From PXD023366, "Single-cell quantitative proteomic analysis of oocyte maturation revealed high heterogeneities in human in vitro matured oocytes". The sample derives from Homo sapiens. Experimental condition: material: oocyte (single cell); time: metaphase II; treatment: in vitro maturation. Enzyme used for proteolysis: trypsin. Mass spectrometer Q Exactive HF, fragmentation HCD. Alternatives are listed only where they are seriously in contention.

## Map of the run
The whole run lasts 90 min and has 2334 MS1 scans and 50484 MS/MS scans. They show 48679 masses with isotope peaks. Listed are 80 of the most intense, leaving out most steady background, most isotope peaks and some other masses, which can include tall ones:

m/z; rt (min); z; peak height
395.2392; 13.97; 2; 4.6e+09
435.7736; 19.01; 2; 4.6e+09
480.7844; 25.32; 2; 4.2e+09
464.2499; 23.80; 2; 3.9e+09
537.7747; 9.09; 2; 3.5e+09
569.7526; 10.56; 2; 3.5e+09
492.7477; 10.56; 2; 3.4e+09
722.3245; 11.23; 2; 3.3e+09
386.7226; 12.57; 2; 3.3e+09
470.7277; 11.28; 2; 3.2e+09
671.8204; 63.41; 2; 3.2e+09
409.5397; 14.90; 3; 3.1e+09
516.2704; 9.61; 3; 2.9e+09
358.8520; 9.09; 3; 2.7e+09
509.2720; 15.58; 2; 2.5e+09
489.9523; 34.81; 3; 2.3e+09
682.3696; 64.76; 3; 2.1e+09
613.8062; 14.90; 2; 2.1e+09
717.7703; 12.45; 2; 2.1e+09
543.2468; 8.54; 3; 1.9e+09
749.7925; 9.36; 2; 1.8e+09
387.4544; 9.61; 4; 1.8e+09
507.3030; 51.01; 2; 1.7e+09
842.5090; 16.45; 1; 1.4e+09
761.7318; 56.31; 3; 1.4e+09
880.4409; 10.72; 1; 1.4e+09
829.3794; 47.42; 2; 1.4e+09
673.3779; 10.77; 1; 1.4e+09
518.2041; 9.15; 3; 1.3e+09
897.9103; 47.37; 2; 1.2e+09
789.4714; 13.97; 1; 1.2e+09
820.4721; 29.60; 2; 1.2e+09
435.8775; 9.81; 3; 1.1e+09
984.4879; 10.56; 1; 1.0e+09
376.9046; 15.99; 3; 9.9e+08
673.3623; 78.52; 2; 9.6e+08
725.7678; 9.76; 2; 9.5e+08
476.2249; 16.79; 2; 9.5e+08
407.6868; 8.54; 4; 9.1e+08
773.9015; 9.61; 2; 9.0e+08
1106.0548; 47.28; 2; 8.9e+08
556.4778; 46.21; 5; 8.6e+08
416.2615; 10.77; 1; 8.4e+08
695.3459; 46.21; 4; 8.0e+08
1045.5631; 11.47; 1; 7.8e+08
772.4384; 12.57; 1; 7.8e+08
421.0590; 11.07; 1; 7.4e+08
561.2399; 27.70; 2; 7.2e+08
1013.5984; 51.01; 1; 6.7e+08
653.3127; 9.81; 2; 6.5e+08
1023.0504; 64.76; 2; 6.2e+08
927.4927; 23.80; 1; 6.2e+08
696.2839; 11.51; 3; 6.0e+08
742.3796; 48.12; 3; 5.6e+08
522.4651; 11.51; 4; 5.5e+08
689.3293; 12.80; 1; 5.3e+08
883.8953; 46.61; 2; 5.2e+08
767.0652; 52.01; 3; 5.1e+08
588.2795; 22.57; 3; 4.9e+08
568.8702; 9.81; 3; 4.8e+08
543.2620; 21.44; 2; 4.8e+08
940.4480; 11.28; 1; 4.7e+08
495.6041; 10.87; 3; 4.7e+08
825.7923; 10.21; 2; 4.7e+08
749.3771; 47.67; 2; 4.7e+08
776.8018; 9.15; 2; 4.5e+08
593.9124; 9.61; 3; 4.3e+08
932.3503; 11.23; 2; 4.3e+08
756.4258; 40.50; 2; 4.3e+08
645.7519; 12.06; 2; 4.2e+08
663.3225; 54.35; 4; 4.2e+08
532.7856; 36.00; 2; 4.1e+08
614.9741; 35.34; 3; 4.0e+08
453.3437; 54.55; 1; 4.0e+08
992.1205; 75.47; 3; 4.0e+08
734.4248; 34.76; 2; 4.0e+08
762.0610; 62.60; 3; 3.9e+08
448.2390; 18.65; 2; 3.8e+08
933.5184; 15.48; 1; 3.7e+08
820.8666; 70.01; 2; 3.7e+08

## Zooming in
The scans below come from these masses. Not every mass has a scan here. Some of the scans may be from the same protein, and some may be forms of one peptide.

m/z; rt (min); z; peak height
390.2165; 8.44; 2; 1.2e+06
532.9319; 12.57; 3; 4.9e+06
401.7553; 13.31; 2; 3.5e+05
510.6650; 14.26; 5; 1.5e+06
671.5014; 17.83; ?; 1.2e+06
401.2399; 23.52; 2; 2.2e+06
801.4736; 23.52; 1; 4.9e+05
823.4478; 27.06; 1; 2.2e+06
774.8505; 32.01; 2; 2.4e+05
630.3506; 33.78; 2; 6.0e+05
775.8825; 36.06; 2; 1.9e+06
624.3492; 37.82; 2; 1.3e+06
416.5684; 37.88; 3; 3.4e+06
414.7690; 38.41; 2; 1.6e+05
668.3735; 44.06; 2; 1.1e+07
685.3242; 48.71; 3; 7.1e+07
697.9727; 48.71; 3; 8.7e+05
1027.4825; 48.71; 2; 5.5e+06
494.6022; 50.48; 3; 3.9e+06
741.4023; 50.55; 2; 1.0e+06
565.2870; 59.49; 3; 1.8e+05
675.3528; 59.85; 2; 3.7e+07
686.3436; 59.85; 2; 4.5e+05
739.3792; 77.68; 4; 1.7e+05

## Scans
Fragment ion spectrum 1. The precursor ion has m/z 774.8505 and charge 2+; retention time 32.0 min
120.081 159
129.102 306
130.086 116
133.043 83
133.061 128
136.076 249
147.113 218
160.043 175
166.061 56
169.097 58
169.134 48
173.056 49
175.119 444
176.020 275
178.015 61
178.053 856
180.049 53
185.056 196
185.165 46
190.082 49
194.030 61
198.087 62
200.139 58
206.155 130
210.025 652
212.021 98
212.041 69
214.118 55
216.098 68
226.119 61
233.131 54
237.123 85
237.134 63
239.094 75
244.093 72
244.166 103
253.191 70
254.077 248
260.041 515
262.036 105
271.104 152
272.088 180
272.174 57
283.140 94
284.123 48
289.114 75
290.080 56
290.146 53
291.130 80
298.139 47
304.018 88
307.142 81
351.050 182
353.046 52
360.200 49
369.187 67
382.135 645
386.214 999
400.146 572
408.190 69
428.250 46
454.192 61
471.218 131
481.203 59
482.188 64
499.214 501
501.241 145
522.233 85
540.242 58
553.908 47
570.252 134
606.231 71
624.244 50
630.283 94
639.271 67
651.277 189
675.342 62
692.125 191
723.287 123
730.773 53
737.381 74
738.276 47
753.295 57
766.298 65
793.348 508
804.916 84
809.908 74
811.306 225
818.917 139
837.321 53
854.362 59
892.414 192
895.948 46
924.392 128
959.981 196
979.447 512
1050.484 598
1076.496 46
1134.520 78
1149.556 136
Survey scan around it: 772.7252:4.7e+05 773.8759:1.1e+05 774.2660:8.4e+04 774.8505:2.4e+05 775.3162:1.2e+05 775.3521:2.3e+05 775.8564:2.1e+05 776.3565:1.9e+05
Fragment matches:
- 175.119: y1 +R
- 386.214: y3 +PN
- 501.241: y4 +D
- 630.283: y5 +E
- 793.348: y6 +Y
- 892.414: y7 +V
- 979.447: y8 +S
- 1050.484: y9 +A
- 1149.556: y10 +V
- 185.056: b2 +SN(-17.03)
- 272.088: b3 +S
- 400.146: b4 +Q
- 499.214: b5 +V
- 570.252: b6 +A
- 369.187: y3-NH3
- 254.077: b3-H2O
- 382.135: b4-H2O
- 481.203: b5-H2O
- 482.188: b5-NH3
- 639.271: b7-H2O
- 244.093: a3
- 471.218: a5
- 198.087: internal SQ-H2O
- 216.098: internal SQ
- 136.076: Y immonium
Match: SN(-17.03)SQVASVYEDPNR - low, 55%; alternatively SNSQ(-17.03)VASVYEDPNR - very low, 15%
Protein: Inactive protein-arginine deiminase type-6 (PADI6, Q6TGC4), if the peptide is right

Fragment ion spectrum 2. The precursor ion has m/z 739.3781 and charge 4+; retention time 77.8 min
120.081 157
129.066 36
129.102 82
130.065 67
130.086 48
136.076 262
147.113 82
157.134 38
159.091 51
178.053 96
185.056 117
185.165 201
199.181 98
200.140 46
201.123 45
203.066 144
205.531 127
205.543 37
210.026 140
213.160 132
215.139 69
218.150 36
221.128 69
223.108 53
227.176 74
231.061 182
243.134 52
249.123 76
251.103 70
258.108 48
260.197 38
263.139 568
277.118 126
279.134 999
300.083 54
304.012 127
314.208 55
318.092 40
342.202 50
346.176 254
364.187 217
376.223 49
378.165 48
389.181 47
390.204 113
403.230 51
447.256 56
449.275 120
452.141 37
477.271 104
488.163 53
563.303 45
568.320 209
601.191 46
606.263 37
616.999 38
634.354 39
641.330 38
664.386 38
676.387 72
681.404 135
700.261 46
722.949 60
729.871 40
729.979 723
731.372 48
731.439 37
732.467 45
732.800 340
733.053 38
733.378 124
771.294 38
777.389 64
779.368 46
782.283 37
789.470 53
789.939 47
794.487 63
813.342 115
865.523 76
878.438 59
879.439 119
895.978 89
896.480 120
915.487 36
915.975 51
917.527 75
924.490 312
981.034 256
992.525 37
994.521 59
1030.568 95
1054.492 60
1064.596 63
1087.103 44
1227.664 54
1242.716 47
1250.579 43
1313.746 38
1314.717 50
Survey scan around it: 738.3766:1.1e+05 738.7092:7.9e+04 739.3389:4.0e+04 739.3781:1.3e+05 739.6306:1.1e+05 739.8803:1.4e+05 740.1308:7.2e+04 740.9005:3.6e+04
Fragment matches:
- 147.113: y1 +K
- 260.197: y2 +L
- 568.320: y5 +GNH
- 681.404: y6 +L
- 794.487: y7 +L
- 865.523: y8 +A
- 1242.716: y11 +YTL
- 1313.746: y12 +A
- 789.939: y14^2 +QH
- 895.978: y16^2 +PD
- 924.490: y17^2 +G
- 981.034: y18^2 +L
- 1030.568: y19^2 +V
- 1087.103: y20^2 +L
- 231.061: b2 +DN(+0.98)
- 318.092: b3 +S
- 782.283: b7
- 129.102: y1-H2O
- 130.086: y1-NH3
- 915.487: y17-H2O^2
- 915.975: y17-NH3^2
- 300.083: b3-H2O
- 488.163: b5-H2O
- 203.066: a2
- 342.202: internal ELV
- 378.165: internal TFE
- 390.204: internal FEL
- 120.081: F immonium
- 136.076: Y immonium
- 896.480: y16^2+i
Match: DN(+0.98)SSTFELVLGPDQHAYTLALLGNHLK - very high, 98%
Protein: Inactive protein-arginine deiminase type-6 (PADI6, Q6TGC4)

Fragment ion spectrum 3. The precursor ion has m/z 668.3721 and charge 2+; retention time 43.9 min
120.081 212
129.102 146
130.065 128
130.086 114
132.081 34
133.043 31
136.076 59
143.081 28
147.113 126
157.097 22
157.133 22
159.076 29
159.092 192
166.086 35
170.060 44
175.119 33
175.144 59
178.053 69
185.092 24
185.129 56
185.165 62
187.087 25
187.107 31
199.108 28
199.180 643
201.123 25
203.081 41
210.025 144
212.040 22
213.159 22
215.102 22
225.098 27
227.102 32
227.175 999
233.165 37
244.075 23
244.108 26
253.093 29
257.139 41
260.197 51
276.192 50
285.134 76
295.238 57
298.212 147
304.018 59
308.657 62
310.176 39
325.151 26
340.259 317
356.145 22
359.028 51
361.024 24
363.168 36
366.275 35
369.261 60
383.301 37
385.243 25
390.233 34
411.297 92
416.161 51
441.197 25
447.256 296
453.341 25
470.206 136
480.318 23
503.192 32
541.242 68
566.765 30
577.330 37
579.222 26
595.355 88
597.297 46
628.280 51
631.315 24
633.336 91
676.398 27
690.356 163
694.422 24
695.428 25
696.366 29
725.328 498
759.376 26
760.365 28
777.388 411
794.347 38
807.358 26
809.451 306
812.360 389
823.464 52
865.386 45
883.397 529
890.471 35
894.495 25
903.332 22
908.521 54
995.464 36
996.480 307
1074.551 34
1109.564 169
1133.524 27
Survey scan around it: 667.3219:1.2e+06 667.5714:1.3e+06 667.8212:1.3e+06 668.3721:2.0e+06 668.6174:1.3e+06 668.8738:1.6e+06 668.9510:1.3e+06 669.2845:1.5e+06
Fragment matches:
- 147.113: y1 +K
- 310.176: y2 +Y
- 470.206: y3 +C(+57.02)
- 541.242: y4 +A
- 628.280: y5 +S
- 725.328: y6 +P
- 363.168: y6^2
- 812.360: y7 +S
- 883.397: y8 +A
- 996.480: y9 +L
- 1109.564: y10 +L
- 227.175: b2 +LL
- 340.259: b3 +L
- 453.341: b4 +L
- 129.102: y1-H2O
- 130.086: y1-NH3
- 794.347: y7-H2O
- 865.386: y8-H2O
- 199.180: a2
- 157.097: internal SP-CO
- 157.133: internal LA-CO
- 159.076: internal AS
- 185.092: internal SP
- 185.129: internal LA
- 298.212: internal LLA
- 385.243: internal LLAS
- 411.297: internal LLLA
- 416.161: internal PSAC(+57.02)
- 579.222: internal PSAC(+57.02)Y
- 133.043: C(cam) immonium
- 136.076: Y immonium
Match: LLLLASPSAC(+57.02)YK - very high, 99%
Protein: Inactive protein-arginine deiminase type-6 (PADI6, Q6TGC4)

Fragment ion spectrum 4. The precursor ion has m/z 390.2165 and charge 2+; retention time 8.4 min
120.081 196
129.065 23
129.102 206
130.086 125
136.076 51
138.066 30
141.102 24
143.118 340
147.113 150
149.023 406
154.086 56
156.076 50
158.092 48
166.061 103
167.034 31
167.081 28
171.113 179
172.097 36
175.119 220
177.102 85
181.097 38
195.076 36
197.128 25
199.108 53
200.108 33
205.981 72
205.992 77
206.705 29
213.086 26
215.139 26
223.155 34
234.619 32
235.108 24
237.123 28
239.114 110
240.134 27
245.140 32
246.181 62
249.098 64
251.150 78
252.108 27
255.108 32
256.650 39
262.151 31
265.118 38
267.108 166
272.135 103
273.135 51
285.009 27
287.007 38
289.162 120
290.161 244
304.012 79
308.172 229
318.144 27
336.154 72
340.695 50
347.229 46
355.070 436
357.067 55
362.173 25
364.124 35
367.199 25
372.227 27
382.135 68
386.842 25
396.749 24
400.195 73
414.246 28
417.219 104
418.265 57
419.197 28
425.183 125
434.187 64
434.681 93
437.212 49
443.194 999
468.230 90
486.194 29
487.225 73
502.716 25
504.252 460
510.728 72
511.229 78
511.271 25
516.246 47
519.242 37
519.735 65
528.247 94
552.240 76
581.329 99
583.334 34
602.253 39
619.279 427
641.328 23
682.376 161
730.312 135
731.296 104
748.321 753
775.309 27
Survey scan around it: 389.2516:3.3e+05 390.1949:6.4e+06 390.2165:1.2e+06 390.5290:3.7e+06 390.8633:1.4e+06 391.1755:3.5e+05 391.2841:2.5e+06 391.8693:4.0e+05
Fragment matches:
- 147.113: y1 +K
- 246.181: y2 +V
- 347.229: y3 +T
- 418.265: y4 +A
- 581.329: y5 +Y
- 682.376: y6 +T
- 199.108: b2 +PT
- 362.173: b3 +Y
- 129.102: y1-H2O
- 130.086: y1-NH3
- 181.097: b2-H2O
- 516.246: b5-H2O
- 171.113: a2
- 136.076: Y immonium
Match: PTYATVK - high, 90%
Protein: Inactive protein-arginine deiminase type-6 (PADI6, Q6TGC4)

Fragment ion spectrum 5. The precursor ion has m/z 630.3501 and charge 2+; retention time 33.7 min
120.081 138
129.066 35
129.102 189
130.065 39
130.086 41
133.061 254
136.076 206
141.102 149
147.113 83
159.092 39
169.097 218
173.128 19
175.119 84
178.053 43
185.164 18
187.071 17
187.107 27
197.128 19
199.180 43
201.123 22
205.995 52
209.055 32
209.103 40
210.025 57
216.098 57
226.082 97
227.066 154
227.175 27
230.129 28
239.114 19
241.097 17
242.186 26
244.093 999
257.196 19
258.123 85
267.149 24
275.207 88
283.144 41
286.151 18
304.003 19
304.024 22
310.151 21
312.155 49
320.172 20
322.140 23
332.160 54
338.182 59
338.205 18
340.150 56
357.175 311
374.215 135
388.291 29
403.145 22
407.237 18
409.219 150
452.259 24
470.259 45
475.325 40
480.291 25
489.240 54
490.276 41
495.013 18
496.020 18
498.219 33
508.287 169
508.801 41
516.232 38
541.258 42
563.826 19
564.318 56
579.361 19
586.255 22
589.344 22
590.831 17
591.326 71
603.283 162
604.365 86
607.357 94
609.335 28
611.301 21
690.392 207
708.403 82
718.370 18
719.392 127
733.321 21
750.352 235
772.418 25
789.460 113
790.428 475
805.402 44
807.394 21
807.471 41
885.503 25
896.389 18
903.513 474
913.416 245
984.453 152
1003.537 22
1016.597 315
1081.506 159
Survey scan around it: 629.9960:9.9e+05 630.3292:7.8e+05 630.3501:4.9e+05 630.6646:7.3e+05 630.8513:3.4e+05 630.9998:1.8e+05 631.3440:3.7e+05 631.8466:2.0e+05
Fragment matches:
- 147.113: y1 +K
- 275.207: y2 +K
- 388.291: y3 +L
- 475.325: y4 +S
- 604.365: y5 +E
- 719.392: y6 +D
- 790.428: y7 +A
- 903.513: y8 +L
- 452.259: y8^2
- 1016.597: y9 +L
- 508.801: y9^2
- 244.093: b2 +DQ
- 357.175: b3 +L
- 470.259: b4 +L
- 129.102: y1-H2O
- 130.086: y1-NH3
- 257.196: y2-H2O
- 772.418: y7-H2O
- 885.503: y8-H2O
- 563.826: y10-H2O^2
- 564.318: y10-NH3^2
- 226.082: b2-H2O
- 227.066: b2-NH3
- 340.150: b3-NH3
- 216.098: a2
- 173.128: internal SL-CO
- 187.071: internal AD
- 199.180: internal LL-CO
- 201.123: internal SL
- 227.175: internal LL
- 242.186: internal LK
- 403.145: internal ADES
Match: DQLLADESLKK - very high, 99%
Protein: Inactive protein-arginine deiminase type-6 (PADI6, Q6TGC4)

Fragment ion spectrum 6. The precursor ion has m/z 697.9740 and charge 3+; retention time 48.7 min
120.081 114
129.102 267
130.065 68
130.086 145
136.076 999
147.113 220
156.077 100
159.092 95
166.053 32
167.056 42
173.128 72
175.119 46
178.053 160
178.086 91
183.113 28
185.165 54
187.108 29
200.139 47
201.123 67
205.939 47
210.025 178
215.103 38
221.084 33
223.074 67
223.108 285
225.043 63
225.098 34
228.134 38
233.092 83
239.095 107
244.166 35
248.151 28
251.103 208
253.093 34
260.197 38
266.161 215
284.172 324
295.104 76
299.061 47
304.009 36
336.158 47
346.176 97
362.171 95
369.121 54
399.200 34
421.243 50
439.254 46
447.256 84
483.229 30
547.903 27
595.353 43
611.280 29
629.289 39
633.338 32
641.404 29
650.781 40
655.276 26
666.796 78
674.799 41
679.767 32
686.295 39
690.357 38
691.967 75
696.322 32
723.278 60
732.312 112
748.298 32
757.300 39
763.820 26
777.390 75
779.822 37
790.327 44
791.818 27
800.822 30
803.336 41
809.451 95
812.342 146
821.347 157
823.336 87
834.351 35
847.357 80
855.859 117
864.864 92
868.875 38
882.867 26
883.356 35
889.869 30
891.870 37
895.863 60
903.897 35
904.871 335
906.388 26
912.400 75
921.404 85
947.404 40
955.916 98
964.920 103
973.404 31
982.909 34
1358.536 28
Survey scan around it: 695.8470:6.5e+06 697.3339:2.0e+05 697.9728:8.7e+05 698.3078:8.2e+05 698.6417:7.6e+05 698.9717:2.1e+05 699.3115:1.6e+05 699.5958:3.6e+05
Fragment matches:
- 147.113: y1 +K
- 284.172: y2 +H
- 399.200: y3 +D
- 629.289: y5 +TE
- 821.347: y14^2
- 864.864: y15^2 +S
- 921.404: y16^2 +L
- 964.920: y17^2 +S
- 251.103: b2 +YS
- 973.404: b17^2
- 129.102: y1-H2O
- 130.086: y1-NH3
- 266.161: y2-H2O
- 611.280: y5-H2O
- 763.820: y13-H2O^2
- 812.342: y14-H2O^2
- 855.859: y15-H2O^2
- 912.400: y16-H2O^2
- 955.916: y17-H2O^2
- 233.092: b2-H2O
- 346.176: b3-H2O
- 223.108: a2
- 691.967: p-H2O^3
- 173.128: internal SL-CO
- 183.113: internal SL-H2O
- 201.123: internal SL
- 225.098: internal DH-CO
- 228.134: internal GIG
- 253.093: internal DH
- 136.076: Y immonium
Match: YSLSPGIGYMIQDTEDHK + a calcium ion in place of two protons (+37.947 Da) (site open) - low, 40%
Protein: Inactive protein-arginine deiminase type-6 (PADI6, Q6TGC4), if the peptide is right

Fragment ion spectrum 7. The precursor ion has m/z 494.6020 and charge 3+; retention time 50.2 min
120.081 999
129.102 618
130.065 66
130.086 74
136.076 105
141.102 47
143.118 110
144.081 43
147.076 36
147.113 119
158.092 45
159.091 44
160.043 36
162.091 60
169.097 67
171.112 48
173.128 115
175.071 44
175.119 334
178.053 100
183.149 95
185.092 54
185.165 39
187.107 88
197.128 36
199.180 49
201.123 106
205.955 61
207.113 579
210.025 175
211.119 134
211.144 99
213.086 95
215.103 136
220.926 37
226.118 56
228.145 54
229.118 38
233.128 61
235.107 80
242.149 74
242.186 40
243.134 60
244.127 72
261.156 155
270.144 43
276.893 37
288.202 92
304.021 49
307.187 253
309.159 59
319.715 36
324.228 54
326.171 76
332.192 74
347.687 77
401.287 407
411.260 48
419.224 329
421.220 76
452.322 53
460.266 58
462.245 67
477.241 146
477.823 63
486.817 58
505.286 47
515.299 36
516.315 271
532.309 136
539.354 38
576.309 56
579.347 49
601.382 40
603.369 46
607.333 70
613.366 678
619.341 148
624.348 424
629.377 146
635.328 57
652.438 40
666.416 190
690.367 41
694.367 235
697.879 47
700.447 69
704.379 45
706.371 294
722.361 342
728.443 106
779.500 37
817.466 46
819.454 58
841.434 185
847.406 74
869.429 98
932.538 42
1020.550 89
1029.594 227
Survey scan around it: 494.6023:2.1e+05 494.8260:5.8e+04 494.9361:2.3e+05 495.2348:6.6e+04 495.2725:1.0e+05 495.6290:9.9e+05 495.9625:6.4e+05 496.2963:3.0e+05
Fragment matches:
- 175.119: y1 +R
- 288.202: y2 +L
- 401.287: y3 +L
- 516.315: y4 +D
- 613.366: y5 +P
- 307.187: y5^2
- 1020.550: y8 +PYF
- 624.348: y10^2 +AR
- 697.879: y11^2 +F
- 235.107: b2 +SF
- 462.245: b4 +AR
- 722.361: b6 +PY
- 869.429: b7 +F
- 158.092: y1-NH3
- 207.113: a2
- 694.367: a6
- 841.434: a7
- 185.092: internal PD-CO
- 201.123: internal DL-CO
- 213.086: internal PD
- 228.145: internal AR
- 229.118: internal DL
- 326.171: internal PDL
- 120.081: F immonium
- 136.076: Y immonium
Match: SFARPYFPDLLR - very high, 99%
Protein: Inactive protein-arginine deiminase type-6 (PADI6, Q6TGC4)

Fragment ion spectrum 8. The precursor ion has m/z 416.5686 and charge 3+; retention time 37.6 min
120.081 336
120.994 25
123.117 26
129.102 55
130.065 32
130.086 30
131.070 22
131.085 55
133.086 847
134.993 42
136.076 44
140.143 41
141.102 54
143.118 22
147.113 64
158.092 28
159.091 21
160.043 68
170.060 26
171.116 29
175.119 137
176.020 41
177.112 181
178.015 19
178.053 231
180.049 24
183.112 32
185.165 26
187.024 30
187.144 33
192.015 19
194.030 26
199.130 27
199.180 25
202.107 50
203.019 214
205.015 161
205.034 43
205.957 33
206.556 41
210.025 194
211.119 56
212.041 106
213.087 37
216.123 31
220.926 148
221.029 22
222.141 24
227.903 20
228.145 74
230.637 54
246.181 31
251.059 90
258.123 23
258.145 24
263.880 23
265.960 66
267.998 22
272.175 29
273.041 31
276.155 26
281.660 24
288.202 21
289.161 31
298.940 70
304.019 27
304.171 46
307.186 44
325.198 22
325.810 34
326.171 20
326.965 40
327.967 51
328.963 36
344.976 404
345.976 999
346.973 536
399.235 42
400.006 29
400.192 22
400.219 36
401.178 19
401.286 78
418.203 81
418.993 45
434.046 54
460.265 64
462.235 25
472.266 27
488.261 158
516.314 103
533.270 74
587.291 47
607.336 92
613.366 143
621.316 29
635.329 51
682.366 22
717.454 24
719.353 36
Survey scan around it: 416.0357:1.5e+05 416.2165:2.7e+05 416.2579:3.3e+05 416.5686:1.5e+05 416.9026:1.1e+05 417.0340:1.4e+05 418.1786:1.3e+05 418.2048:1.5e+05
Relative to scan 7, the neutral mass is about 234.10 Da lighter. The peaks in common include that scan's y1, y2, y3, y4, y5 and y5^2. Moved by the same mass: scan 7's b4 to 228.145 (b2 here), b6 to 488.261 (b4 here), b7 to 635.329 (b5 here).
Fragment matches:
- 175.119: y1 +R
- 288.202: y2 +L
- 401.286: y3 +L
- 516.314: y4 +D
- 613.366: y5 +P
- 307.186: y5^2
- 228.145: b2 +AR
- 325.198: b3 +P
- 488.261: b4 +Y
- 635.329: b5 +F
- 158.092: y1-NH3
- 211.119: b2-NH3
- 460.265: a4
- 607.336: a5
- 120.081: F immonium
- 136.076: Y immonium
Match: ARPYFPDLLR - very high, 98%
Protein: Inactive protein-arginine deiminase type-6 (PADI6, Q6TGC4)

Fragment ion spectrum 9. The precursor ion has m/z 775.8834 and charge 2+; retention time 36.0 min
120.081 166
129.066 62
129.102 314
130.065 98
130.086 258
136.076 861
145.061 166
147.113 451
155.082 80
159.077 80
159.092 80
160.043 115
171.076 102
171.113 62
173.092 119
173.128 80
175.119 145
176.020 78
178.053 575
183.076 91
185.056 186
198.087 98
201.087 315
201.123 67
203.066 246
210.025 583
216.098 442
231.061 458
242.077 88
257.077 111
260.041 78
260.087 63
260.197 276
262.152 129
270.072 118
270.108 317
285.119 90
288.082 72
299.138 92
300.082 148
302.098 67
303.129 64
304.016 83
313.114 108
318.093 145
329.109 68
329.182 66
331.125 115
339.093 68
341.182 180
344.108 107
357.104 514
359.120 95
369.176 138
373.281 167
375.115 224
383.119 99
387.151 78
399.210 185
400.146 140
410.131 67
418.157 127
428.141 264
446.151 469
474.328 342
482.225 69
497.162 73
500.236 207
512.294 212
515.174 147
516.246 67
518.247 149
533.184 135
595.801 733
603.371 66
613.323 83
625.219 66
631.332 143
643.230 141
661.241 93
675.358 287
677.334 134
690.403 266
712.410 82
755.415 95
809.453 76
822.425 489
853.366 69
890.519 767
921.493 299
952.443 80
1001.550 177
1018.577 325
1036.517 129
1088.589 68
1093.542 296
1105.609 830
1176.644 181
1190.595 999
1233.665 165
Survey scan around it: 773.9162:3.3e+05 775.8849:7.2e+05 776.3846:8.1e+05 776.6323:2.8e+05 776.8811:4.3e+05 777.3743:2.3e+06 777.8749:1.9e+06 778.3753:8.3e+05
Fragment matches:
- 147.113: y1 +K
- 260.197: y2 +I
- 373.281: y3 +L
- 474.328: y4 +T
- 603.371: y5 +E
- 690.403: y6 +S
- 890.519: y8 +IS
- 1018.577: y9 +Q
- 1105.609: y10 +S
- 1176.644: y11 +A
- 1233.665: y12 +G
- 231.061: b2 +DD
- 318.093: b3 +S
- 375.115: b4 +G
- 446.151: b5 +A
- 533.184: b6 +S
- 661.241: b7 +Q
- 129.102: y1-H2O
- 130.086: y1-NH3
- 1001.550: y9-NH3
- 1088.589: y10-NH3
- 300.082: b3-H2O
- 357.104: b4-H2O
- 428.141: b5-H2O
- 515.174: b6-H2O
- 643.230: b7-H2O
- 203.066: a2
- 418.157: a5
- 198.087: internal SGA-H2O
- 216.098: internal SGA
- 242.077: internal DSG-H2O
- 260.087: internal DSG
- 303.129: internal SGAS
- 329.182: internal SQI
- 331.125: internal DSGA
Match: DDSGASQISSETLIK - very high, 99%
Protein: Developmental pluripotency-associated protein 3 (DPPA3, Q6W0C5)

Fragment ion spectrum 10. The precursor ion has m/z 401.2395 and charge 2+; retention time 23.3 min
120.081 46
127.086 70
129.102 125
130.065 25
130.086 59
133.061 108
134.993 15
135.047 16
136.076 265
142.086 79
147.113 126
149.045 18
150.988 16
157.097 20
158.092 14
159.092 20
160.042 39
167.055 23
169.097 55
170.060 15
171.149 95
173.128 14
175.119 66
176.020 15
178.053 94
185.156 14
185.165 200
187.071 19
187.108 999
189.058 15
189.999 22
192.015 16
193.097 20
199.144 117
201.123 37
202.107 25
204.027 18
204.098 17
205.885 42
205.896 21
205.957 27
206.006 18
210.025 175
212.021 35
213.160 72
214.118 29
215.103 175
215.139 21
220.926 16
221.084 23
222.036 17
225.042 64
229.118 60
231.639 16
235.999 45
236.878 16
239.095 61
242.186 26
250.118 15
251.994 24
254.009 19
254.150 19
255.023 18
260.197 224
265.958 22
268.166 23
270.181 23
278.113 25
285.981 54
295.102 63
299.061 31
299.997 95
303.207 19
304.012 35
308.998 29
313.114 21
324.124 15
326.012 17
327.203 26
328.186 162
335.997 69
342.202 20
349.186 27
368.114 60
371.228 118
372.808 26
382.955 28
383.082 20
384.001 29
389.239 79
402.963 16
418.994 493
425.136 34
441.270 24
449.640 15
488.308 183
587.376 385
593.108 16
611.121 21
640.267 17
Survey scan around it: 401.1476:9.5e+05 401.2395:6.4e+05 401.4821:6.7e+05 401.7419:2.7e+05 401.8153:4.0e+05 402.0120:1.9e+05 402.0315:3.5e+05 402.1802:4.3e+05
Fragment matches:
- 147.113: y1 +K
- 260.197: y2 +L
- 389.239: y3 +E
- 488.308: y4 +V
- 587.376: y5 +V
- 215.103: b2 +DV
- 129.102: y1-H2O
- 130.086: y1-NH3
- 242.186: y2-H2O
- 371.228: y3-H2O
- 187.108: a2
- 328.186: internal VVE
- 342.202: internal VEL
- 441.270: internal VVEL
Match: DVVVELK - very high, 99%
Protein: U6 snRNA-associated Sm-like protein LSm2 (LSM2, Q9Y333)

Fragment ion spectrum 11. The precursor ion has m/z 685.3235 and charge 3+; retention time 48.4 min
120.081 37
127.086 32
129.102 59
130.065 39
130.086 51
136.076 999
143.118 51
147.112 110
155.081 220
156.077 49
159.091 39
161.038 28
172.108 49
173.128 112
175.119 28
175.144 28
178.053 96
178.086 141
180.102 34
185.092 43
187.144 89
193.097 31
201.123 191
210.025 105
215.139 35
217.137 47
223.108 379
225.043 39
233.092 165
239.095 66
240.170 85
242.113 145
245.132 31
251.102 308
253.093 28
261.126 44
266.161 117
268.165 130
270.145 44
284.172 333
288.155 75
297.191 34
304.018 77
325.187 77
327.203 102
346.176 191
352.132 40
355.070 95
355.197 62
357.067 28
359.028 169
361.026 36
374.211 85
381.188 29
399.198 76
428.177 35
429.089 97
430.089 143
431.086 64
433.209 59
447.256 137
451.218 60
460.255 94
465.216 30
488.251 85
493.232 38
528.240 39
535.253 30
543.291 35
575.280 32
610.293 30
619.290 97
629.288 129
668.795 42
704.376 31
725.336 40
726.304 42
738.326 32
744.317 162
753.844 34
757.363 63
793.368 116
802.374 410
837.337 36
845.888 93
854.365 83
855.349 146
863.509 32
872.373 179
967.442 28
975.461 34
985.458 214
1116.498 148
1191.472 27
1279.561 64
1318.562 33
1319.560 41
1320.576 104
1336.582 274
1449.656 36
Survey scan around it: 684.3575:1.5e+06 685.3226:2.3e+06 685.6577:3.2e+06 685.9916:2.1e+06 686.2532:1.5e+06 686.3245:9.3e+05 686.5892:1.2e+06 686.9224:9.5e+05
Fragment matches:
- 147.112: y1 +K
- 284.172: y2 +H
- 399.198: y3 +D
- 528.240: y4 +E
- 629.288: y5 +T
- 744.317: y6 +D
- 872.373: y7 +Q
- 985.458: y8 +I
- 493.232: y8^2
- 1116.498: y9 +M
- 1279.561: y10 +Y
- 1336.582: y11 +G
- 668.795: y11^2
- 1449.656: y12 +I
- 725.336: y12^2
- 753.844: y13^2 +G
- 802.374: y14^2 +P
- 845.888: y15^2 +S
- 251.102: b2 +YS
- 451.218: b4 +LS
- 129.102: y1-H2O
- 130.086: y1-NH3
- 266.161: y2-H2O
- 381.188: y3-H2O
- 726.304: y6-H2O
- 854.365: y7-H2O
- 855.349: y7-NH3
- 428.177: y7-NH3^2
- 967.442: y8-H2O
- 1318.562: y11-H2O
- 1319.560: y11-NH3
- 793.368: y14-H2O^2
- 233.092: b2-H2O
- 346.176: b3-H2O
- 433.209: b4-H2O
- 223.108: a2
- 127.086: internal PG-CO
- 155.081: internal PG
- 173.128: internal SL-CO
- 185.092: internal SP
- 201.123: internal SL
- 217.137: internal MI-CO
- 242.113: internal SPG
- 245.132: internal MI
- 253.093: internal DH
- 268.165: internal PGI
- 270.145: internal SLS-H2O
- 288.155: internal SLS
- 325.187: internal PGIG
- 352.132: internal GYM
- 355.197: internal LSPG
- 465.216: internal IGYM
- 488.251: internal PGIGY
- 619.290: internal PGIGYM
- 136.076: Y immonium
Match: YSLSPGIGYMIQDTEDHK - very high, 99%
Protein: Inactive protein-arginine deiminase type-6 (PADI6, Q6TGC4)

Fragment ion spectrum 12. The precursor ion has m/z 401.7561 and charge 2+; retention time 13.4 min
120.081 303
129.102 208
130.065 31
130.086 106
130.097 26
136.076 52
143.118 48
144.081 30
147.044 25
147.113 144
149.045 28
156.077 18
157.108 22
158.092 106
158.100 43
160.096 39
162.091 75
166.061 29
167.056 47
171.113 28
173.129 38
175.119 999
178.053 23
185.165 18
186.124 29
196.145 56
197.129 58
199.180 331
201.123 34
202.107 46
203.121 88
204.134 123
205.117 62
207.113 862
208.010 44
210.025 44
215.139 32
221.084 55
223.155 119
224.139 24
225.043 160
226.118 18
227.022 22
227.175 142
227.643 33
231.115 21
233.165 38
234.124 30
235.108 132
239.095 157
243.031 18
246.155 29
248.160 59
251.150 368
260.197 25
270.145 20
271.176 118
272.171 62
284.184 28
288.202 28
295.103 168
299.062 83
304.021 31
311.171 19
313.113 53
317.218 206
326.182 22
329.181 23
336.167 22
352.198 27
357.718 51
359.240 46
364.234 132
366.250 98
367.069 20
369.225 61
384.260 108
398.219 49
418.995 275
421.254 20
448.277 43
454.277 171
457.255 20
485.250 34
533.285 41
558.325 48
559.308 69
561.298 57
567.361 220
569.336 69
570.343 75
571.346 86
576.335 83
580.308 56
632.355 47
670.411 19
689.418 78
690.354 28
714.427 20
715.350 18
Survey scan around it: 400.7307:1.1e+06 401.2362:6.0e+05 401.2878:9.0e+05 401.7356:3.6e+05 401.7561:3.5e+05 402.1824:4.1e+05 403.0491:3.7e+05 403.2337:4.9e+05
Fragment matches:
- 147.113: y1 +K
- 248.160: y2 +T
- 448.277: y4 +SL
- 576.335: y5 +Q
- 689.418: y6 +L
- 227.175: b2 +LL
- 129.102: y1-H2O
- 130.086: y1-NH3
- 558.325: y5-H2O
- 559.308: y5-NH3
- 199.180: a2
Match: LLQSLTK - high, 90%
Protein: Tudor domain-containing protein 6 (TDRD6, O60522)

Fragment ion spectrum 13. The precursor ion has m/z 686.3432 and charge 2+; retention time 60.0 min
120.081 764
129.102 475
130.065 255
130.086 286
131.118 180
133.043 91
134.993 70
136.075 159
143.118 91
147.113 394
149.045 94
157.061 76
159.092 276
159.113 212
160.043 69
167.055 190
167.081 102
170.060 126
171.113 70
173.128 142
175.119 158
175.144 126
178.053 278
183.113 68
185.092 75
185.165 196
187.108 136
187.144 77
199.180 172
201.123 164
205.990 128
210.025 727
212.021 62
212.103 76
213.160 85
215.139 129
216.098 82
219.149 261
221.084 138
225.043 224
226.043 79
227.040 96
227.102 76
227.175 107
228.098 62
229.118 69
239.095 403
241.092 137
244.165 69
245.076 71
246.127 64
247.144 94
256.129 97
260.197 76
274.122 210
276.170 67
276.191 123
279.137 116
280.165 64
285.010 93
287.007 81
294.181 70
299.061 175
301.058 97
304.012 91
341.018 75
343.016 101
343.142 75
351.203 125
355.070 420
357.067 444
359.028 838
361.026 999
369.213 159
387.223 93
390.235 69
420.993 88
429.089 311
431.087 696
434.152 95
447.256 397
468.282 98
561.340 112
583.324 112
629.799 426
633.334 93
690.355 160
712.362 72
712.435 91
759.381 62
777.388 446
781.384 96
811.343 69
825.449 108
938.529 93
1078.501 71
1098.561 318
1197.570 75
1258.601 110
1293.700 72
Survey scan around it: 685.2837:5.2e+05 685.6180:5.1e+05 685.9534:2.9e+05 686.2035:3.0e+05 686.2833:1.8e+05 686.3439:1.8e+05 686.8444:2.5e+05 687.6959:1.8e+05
Fragment matches:
- 147.113: y1 +K
- 294.181: y2 +F
- 351.203: y3 +G
- 561.340: y5 +PL
- 712.362: y6 +E(+21.98)
- 825.449: y7 +L
- 938.529: y8 +L
- 1098.561: y9 +C(+57.02)
- 1258.601: y10 +C(+57.02)
- 629.799: y10^2
- 274.122: b2 +IC(+57.02)
- 434.152: b3 +C(+57.02)
- 811.343: b6 +LLE(+21.98)
- 1078.501: b9 +PLG
- 129.102: y1-H2O
- 130.086: y1-NH3
- 276.170: y2-H2O
- 447.256: y4-NH3
- 246.127: a2
- 120.081: F immonium
- 133.043: C(cam) immonium
Match: IC(+57.02)C(+57.02)LLEPLGFK + a sodium ion in place of a proton (+21.982 Da) (site open) - high, 90%
Protein: Inactive protein-arginine deiminase type-6 (PADI6, Q6TGC4)

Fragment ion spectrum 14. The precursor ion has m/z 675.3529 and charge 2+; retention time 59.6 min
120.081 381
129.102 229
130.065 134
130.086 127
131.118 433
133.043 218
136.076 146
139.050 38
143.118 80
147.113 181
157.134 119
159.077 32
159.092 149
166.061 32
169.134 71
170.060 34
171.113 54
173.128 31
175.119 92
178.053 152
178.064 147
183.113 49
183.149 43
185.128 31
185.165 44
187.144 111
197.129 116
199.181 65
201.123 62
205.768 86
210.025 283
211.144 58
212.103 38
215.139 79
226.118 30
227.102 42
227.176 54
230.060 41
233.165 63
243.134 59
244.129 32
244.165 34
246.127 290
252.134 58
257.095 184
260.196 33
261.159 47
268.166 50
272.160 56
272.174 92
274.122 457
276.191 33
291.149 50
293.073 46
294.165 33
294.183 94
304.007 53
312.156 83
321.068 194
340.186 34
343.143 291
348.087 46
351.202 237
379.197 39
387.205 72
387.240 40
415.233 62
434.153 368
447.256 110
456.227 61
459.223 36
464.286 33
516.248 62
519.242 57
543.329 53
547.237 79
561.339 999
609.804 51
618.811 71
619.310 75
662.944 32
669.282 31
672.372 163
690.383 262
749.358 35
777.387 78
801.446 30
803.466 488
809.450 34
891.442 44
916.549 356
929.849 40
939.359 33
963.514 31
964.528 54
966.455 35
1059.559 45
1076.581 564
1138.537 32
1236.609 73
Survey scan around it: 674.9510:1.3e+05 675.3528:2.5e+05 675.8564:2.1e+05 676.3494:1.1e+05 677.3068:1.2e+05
Compared with scan 13, the neutral mass is about 21.98 Da lighter. Shared peaks include scan 13's b2, b3, y1, y2, y3 and y5. Moved by the same mass: scan 13's y6 to 690.383, y7 to 803.466, y8 to 916.549, y9 to 1076.581, y10 to 1236.609.
Fragment matches:
- 147.113: y1 +K
- 294.183: y2 +F
- 351.202: y3 +G
- 464.286: y4 +L
- 561.339: y5 +P
- 690.383: y6 +E
- 803.466: y7 +L
- 916.549: y8 +L
- 1076.581: y9 +C(+57.02)
- 1236.609: y10 +C(+57.02)
- 618.811: y10^2
- 274.122: b2 +IC(+57.02)
- 434.153: b3 +C(+57.02)
- 547.237: b4 +L
- 129.102: y1-H2O
- 130.086: y1-NH3
- 447.256: y4-NH3
- 672.372: y6-H2O
- 1059.559: y9-NH3
- 609.804: y10-H2O^2
- 246.127: a2
- 519.242: a4
- 143.118: internal LG-CO
- 171.113: internal LG
- 183.149: internal PL-CO
- 199.181: internal LL-CO
- 211.144: internal PL
- 215.139: internal LE-CO
- 227.102: internal EP
- 227.176: internal LL
- 243.134: internal LE
- 268.166: internal PLG
- 293.073: internal C(+57.02)C(+57.02)-CO
- 321.068: internal C(+57.02)C(+57.02)
- 340.186: internal LEP
- 387.205: internal C(+57.02)LL
- 415.233: internal PLGF
- 516.248: internal C(+57.02)LLE
- 120.081: F immonium
- 133.043: C(cam) immonium
- 619.310: y10^2+i
Match: IC(+57.02)C(+57.02)LLEPLGFK - very high, 99%
Protein: Inactive protein-arginine deiminase type-6 (PADI6, Q6TGC4)

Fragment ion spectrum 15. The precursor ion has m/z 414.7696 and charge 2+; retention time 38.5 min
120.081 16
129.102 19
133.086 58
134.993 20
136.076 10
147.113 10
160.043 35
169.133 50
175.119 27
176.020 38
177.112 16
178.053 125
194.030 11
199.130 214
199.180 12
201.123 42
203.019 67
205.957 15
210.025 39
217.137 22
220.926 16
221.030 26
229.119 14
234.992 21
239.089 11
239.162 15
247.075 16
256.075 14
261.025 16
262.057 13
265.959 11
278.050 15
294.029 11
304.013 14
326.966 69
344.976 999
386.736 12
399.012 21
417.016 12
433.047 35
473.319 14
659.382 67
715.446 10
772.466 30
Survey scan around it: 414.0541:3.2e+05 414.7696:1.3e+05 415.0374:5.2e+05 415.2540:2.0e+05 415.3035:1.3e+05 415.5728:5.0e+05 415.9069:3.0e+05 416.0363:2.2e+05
Fragment matches:
- 175.119: y1 +R
- 715.446: y6
- 201.123: b2 +LS
Match: LSLNILR - low, 45%; alternatively LSINLLR - low, 45%
Protein: Centromere-associated protein E (CENPE, Q02224) (or a close relative)

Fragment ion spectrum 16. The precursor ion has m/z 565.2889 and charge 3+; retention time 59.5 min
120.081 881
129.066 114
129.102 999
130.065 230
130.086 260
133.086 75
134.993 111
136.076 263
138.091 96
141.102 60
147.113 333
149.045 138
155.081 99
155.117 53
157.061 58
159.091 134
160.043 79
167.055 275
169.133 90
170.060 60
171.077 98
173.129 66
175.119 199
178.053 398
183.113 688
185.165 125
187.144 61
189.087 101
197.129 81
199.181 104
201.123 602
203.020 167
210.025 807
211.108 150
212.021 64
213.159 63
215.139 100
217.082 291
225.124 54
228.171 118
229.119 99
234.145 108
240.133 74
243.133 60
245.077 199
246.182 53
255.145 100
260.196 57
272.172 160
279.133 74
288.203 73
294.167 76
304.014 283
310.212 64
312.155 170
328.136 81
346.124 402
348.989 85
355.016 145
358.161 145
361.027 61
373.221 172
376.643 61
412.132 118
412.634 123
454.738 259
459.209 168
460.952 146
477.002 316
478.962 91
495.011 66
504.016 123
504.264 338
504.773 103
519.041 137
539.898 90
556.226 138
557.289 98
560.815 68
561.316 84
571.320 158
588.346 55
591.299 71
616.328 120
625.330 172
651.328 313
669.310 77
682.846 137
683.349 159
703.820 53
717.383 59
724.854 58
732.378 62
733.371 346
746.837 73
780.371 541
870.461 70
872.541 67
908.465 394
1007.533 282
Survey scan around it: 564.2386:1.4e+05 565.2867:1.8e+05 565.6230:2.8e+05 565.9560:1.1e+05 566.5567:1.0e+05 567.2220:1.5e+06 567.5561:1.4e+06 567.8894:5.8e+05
Fragment matches:
- 175.119: y1 +R
- 272.172: y2 +P
- 373.221: y3 +T
- 504.264: y4 +M
- 651.328: y5 +F
- 780.371: y6 +E
- 908.465: y7 +K
- 454.738: y7^2
- 1007.533: y8 +V
- 560.815: y9^2 +I
- 625.330: y10^2 +E
- 682.846: y11^2 +D
- 733.371: y12^2 +T
- 229.119: b2 +EV
- 255.145: y2-NH3
- 616.328: y10-H2O^2
- 724.854: y12-NH3^2
- 211.108: b2-H2O
- 312.155: b3-H2O
- 556.226: b5-H2O
- 669.310: b6-H2O
- 201.123: a2
- 346.124: internal TDE
- 358.161: internal DEI
- 459.209: internal TDEI
- 120.081: F immonium
- 561.316: y9^2+i
- 683.349: y11^2+i
Match: EVTDEIVKEFMTPR - very high, 99%
Protein: Tryptophan--tRNA ligase, cytoplasmic (WARS1, P23381)

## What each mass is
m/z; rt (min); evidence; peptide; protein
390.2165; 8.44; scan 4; PTYATVK; PADI6
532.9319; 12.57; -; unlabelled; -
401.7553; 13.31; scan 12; LLQSLTK; TDRD6
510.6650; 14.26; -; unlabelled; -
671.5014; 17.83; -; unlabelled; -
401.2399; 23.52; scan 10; DVVVELK; LSM2
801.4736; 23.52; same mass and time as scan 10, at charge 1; DVVVELK; LSM2
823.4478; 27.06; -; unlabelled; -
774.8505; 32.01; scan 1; SN(-17.03)SQVASVYEDPNR (uncertain); PADI6, if the peptide is right
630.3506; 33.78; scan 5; DQLLADESLKK; PADI6
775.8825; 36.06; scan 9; DDSGASQISSETLIK; DPPA3
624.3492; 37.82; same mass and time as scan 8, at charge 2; ARPYFPDLLR; PADI6
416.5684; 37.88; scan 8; ARPYFPDLLR; PADI6
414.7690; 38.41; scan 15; LSLNILR (I or L uncertain); CENPE (or a close relative)
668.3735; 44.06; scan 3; LLLLASPSAC(+57.02)YK; PADI6
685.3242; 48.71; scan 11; YSLSPGIGYMIQDTEDHK; PADI6
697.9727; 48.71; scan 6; YSLSPGIGYMIQDTEDHK with a calcium ion in place of two protons (+37.947 Da) (unlocalised) (only a guess); PADI6, if the peptide is right
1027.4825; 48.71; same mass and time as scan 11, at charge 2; YSLSPGIGYMIQDTEDHK; PADI6
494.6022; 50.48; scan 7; SFARPYFPDLLR; PADI6
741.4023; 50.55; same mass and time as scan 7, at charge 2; SFARPYFPDLLR; PADI6
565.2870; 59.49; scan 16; EVTDEIVKEFMTPR; WARS1
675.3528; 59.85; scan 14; IC(+57.02)C(+57.02)LLEPLGFK; PADI6
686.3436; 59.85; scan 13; IC(+57.02)C(+57.02)LLEPLGFK, carrying a sodium ion in place of a proton (+21.982 Da) at an undetermined site; PADI6
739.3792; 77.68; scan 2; DN(+0.98)SSTFELVLGPDQHAYTLALLGNHLK; PADI6

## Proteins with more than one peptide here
- Scans 2, 3, 4, 5, 7, 8, 11, 13 and 14: 8 peptides of Inactive protein-arginine deiminase type-6 (PADI6, Q6TGC4). These scans cover residues 80-86, 228-254, 392-409, 501-512, 547-557, 608-619 and 647-657 of its 694 residues. Scans 1 and 6 may belong here too.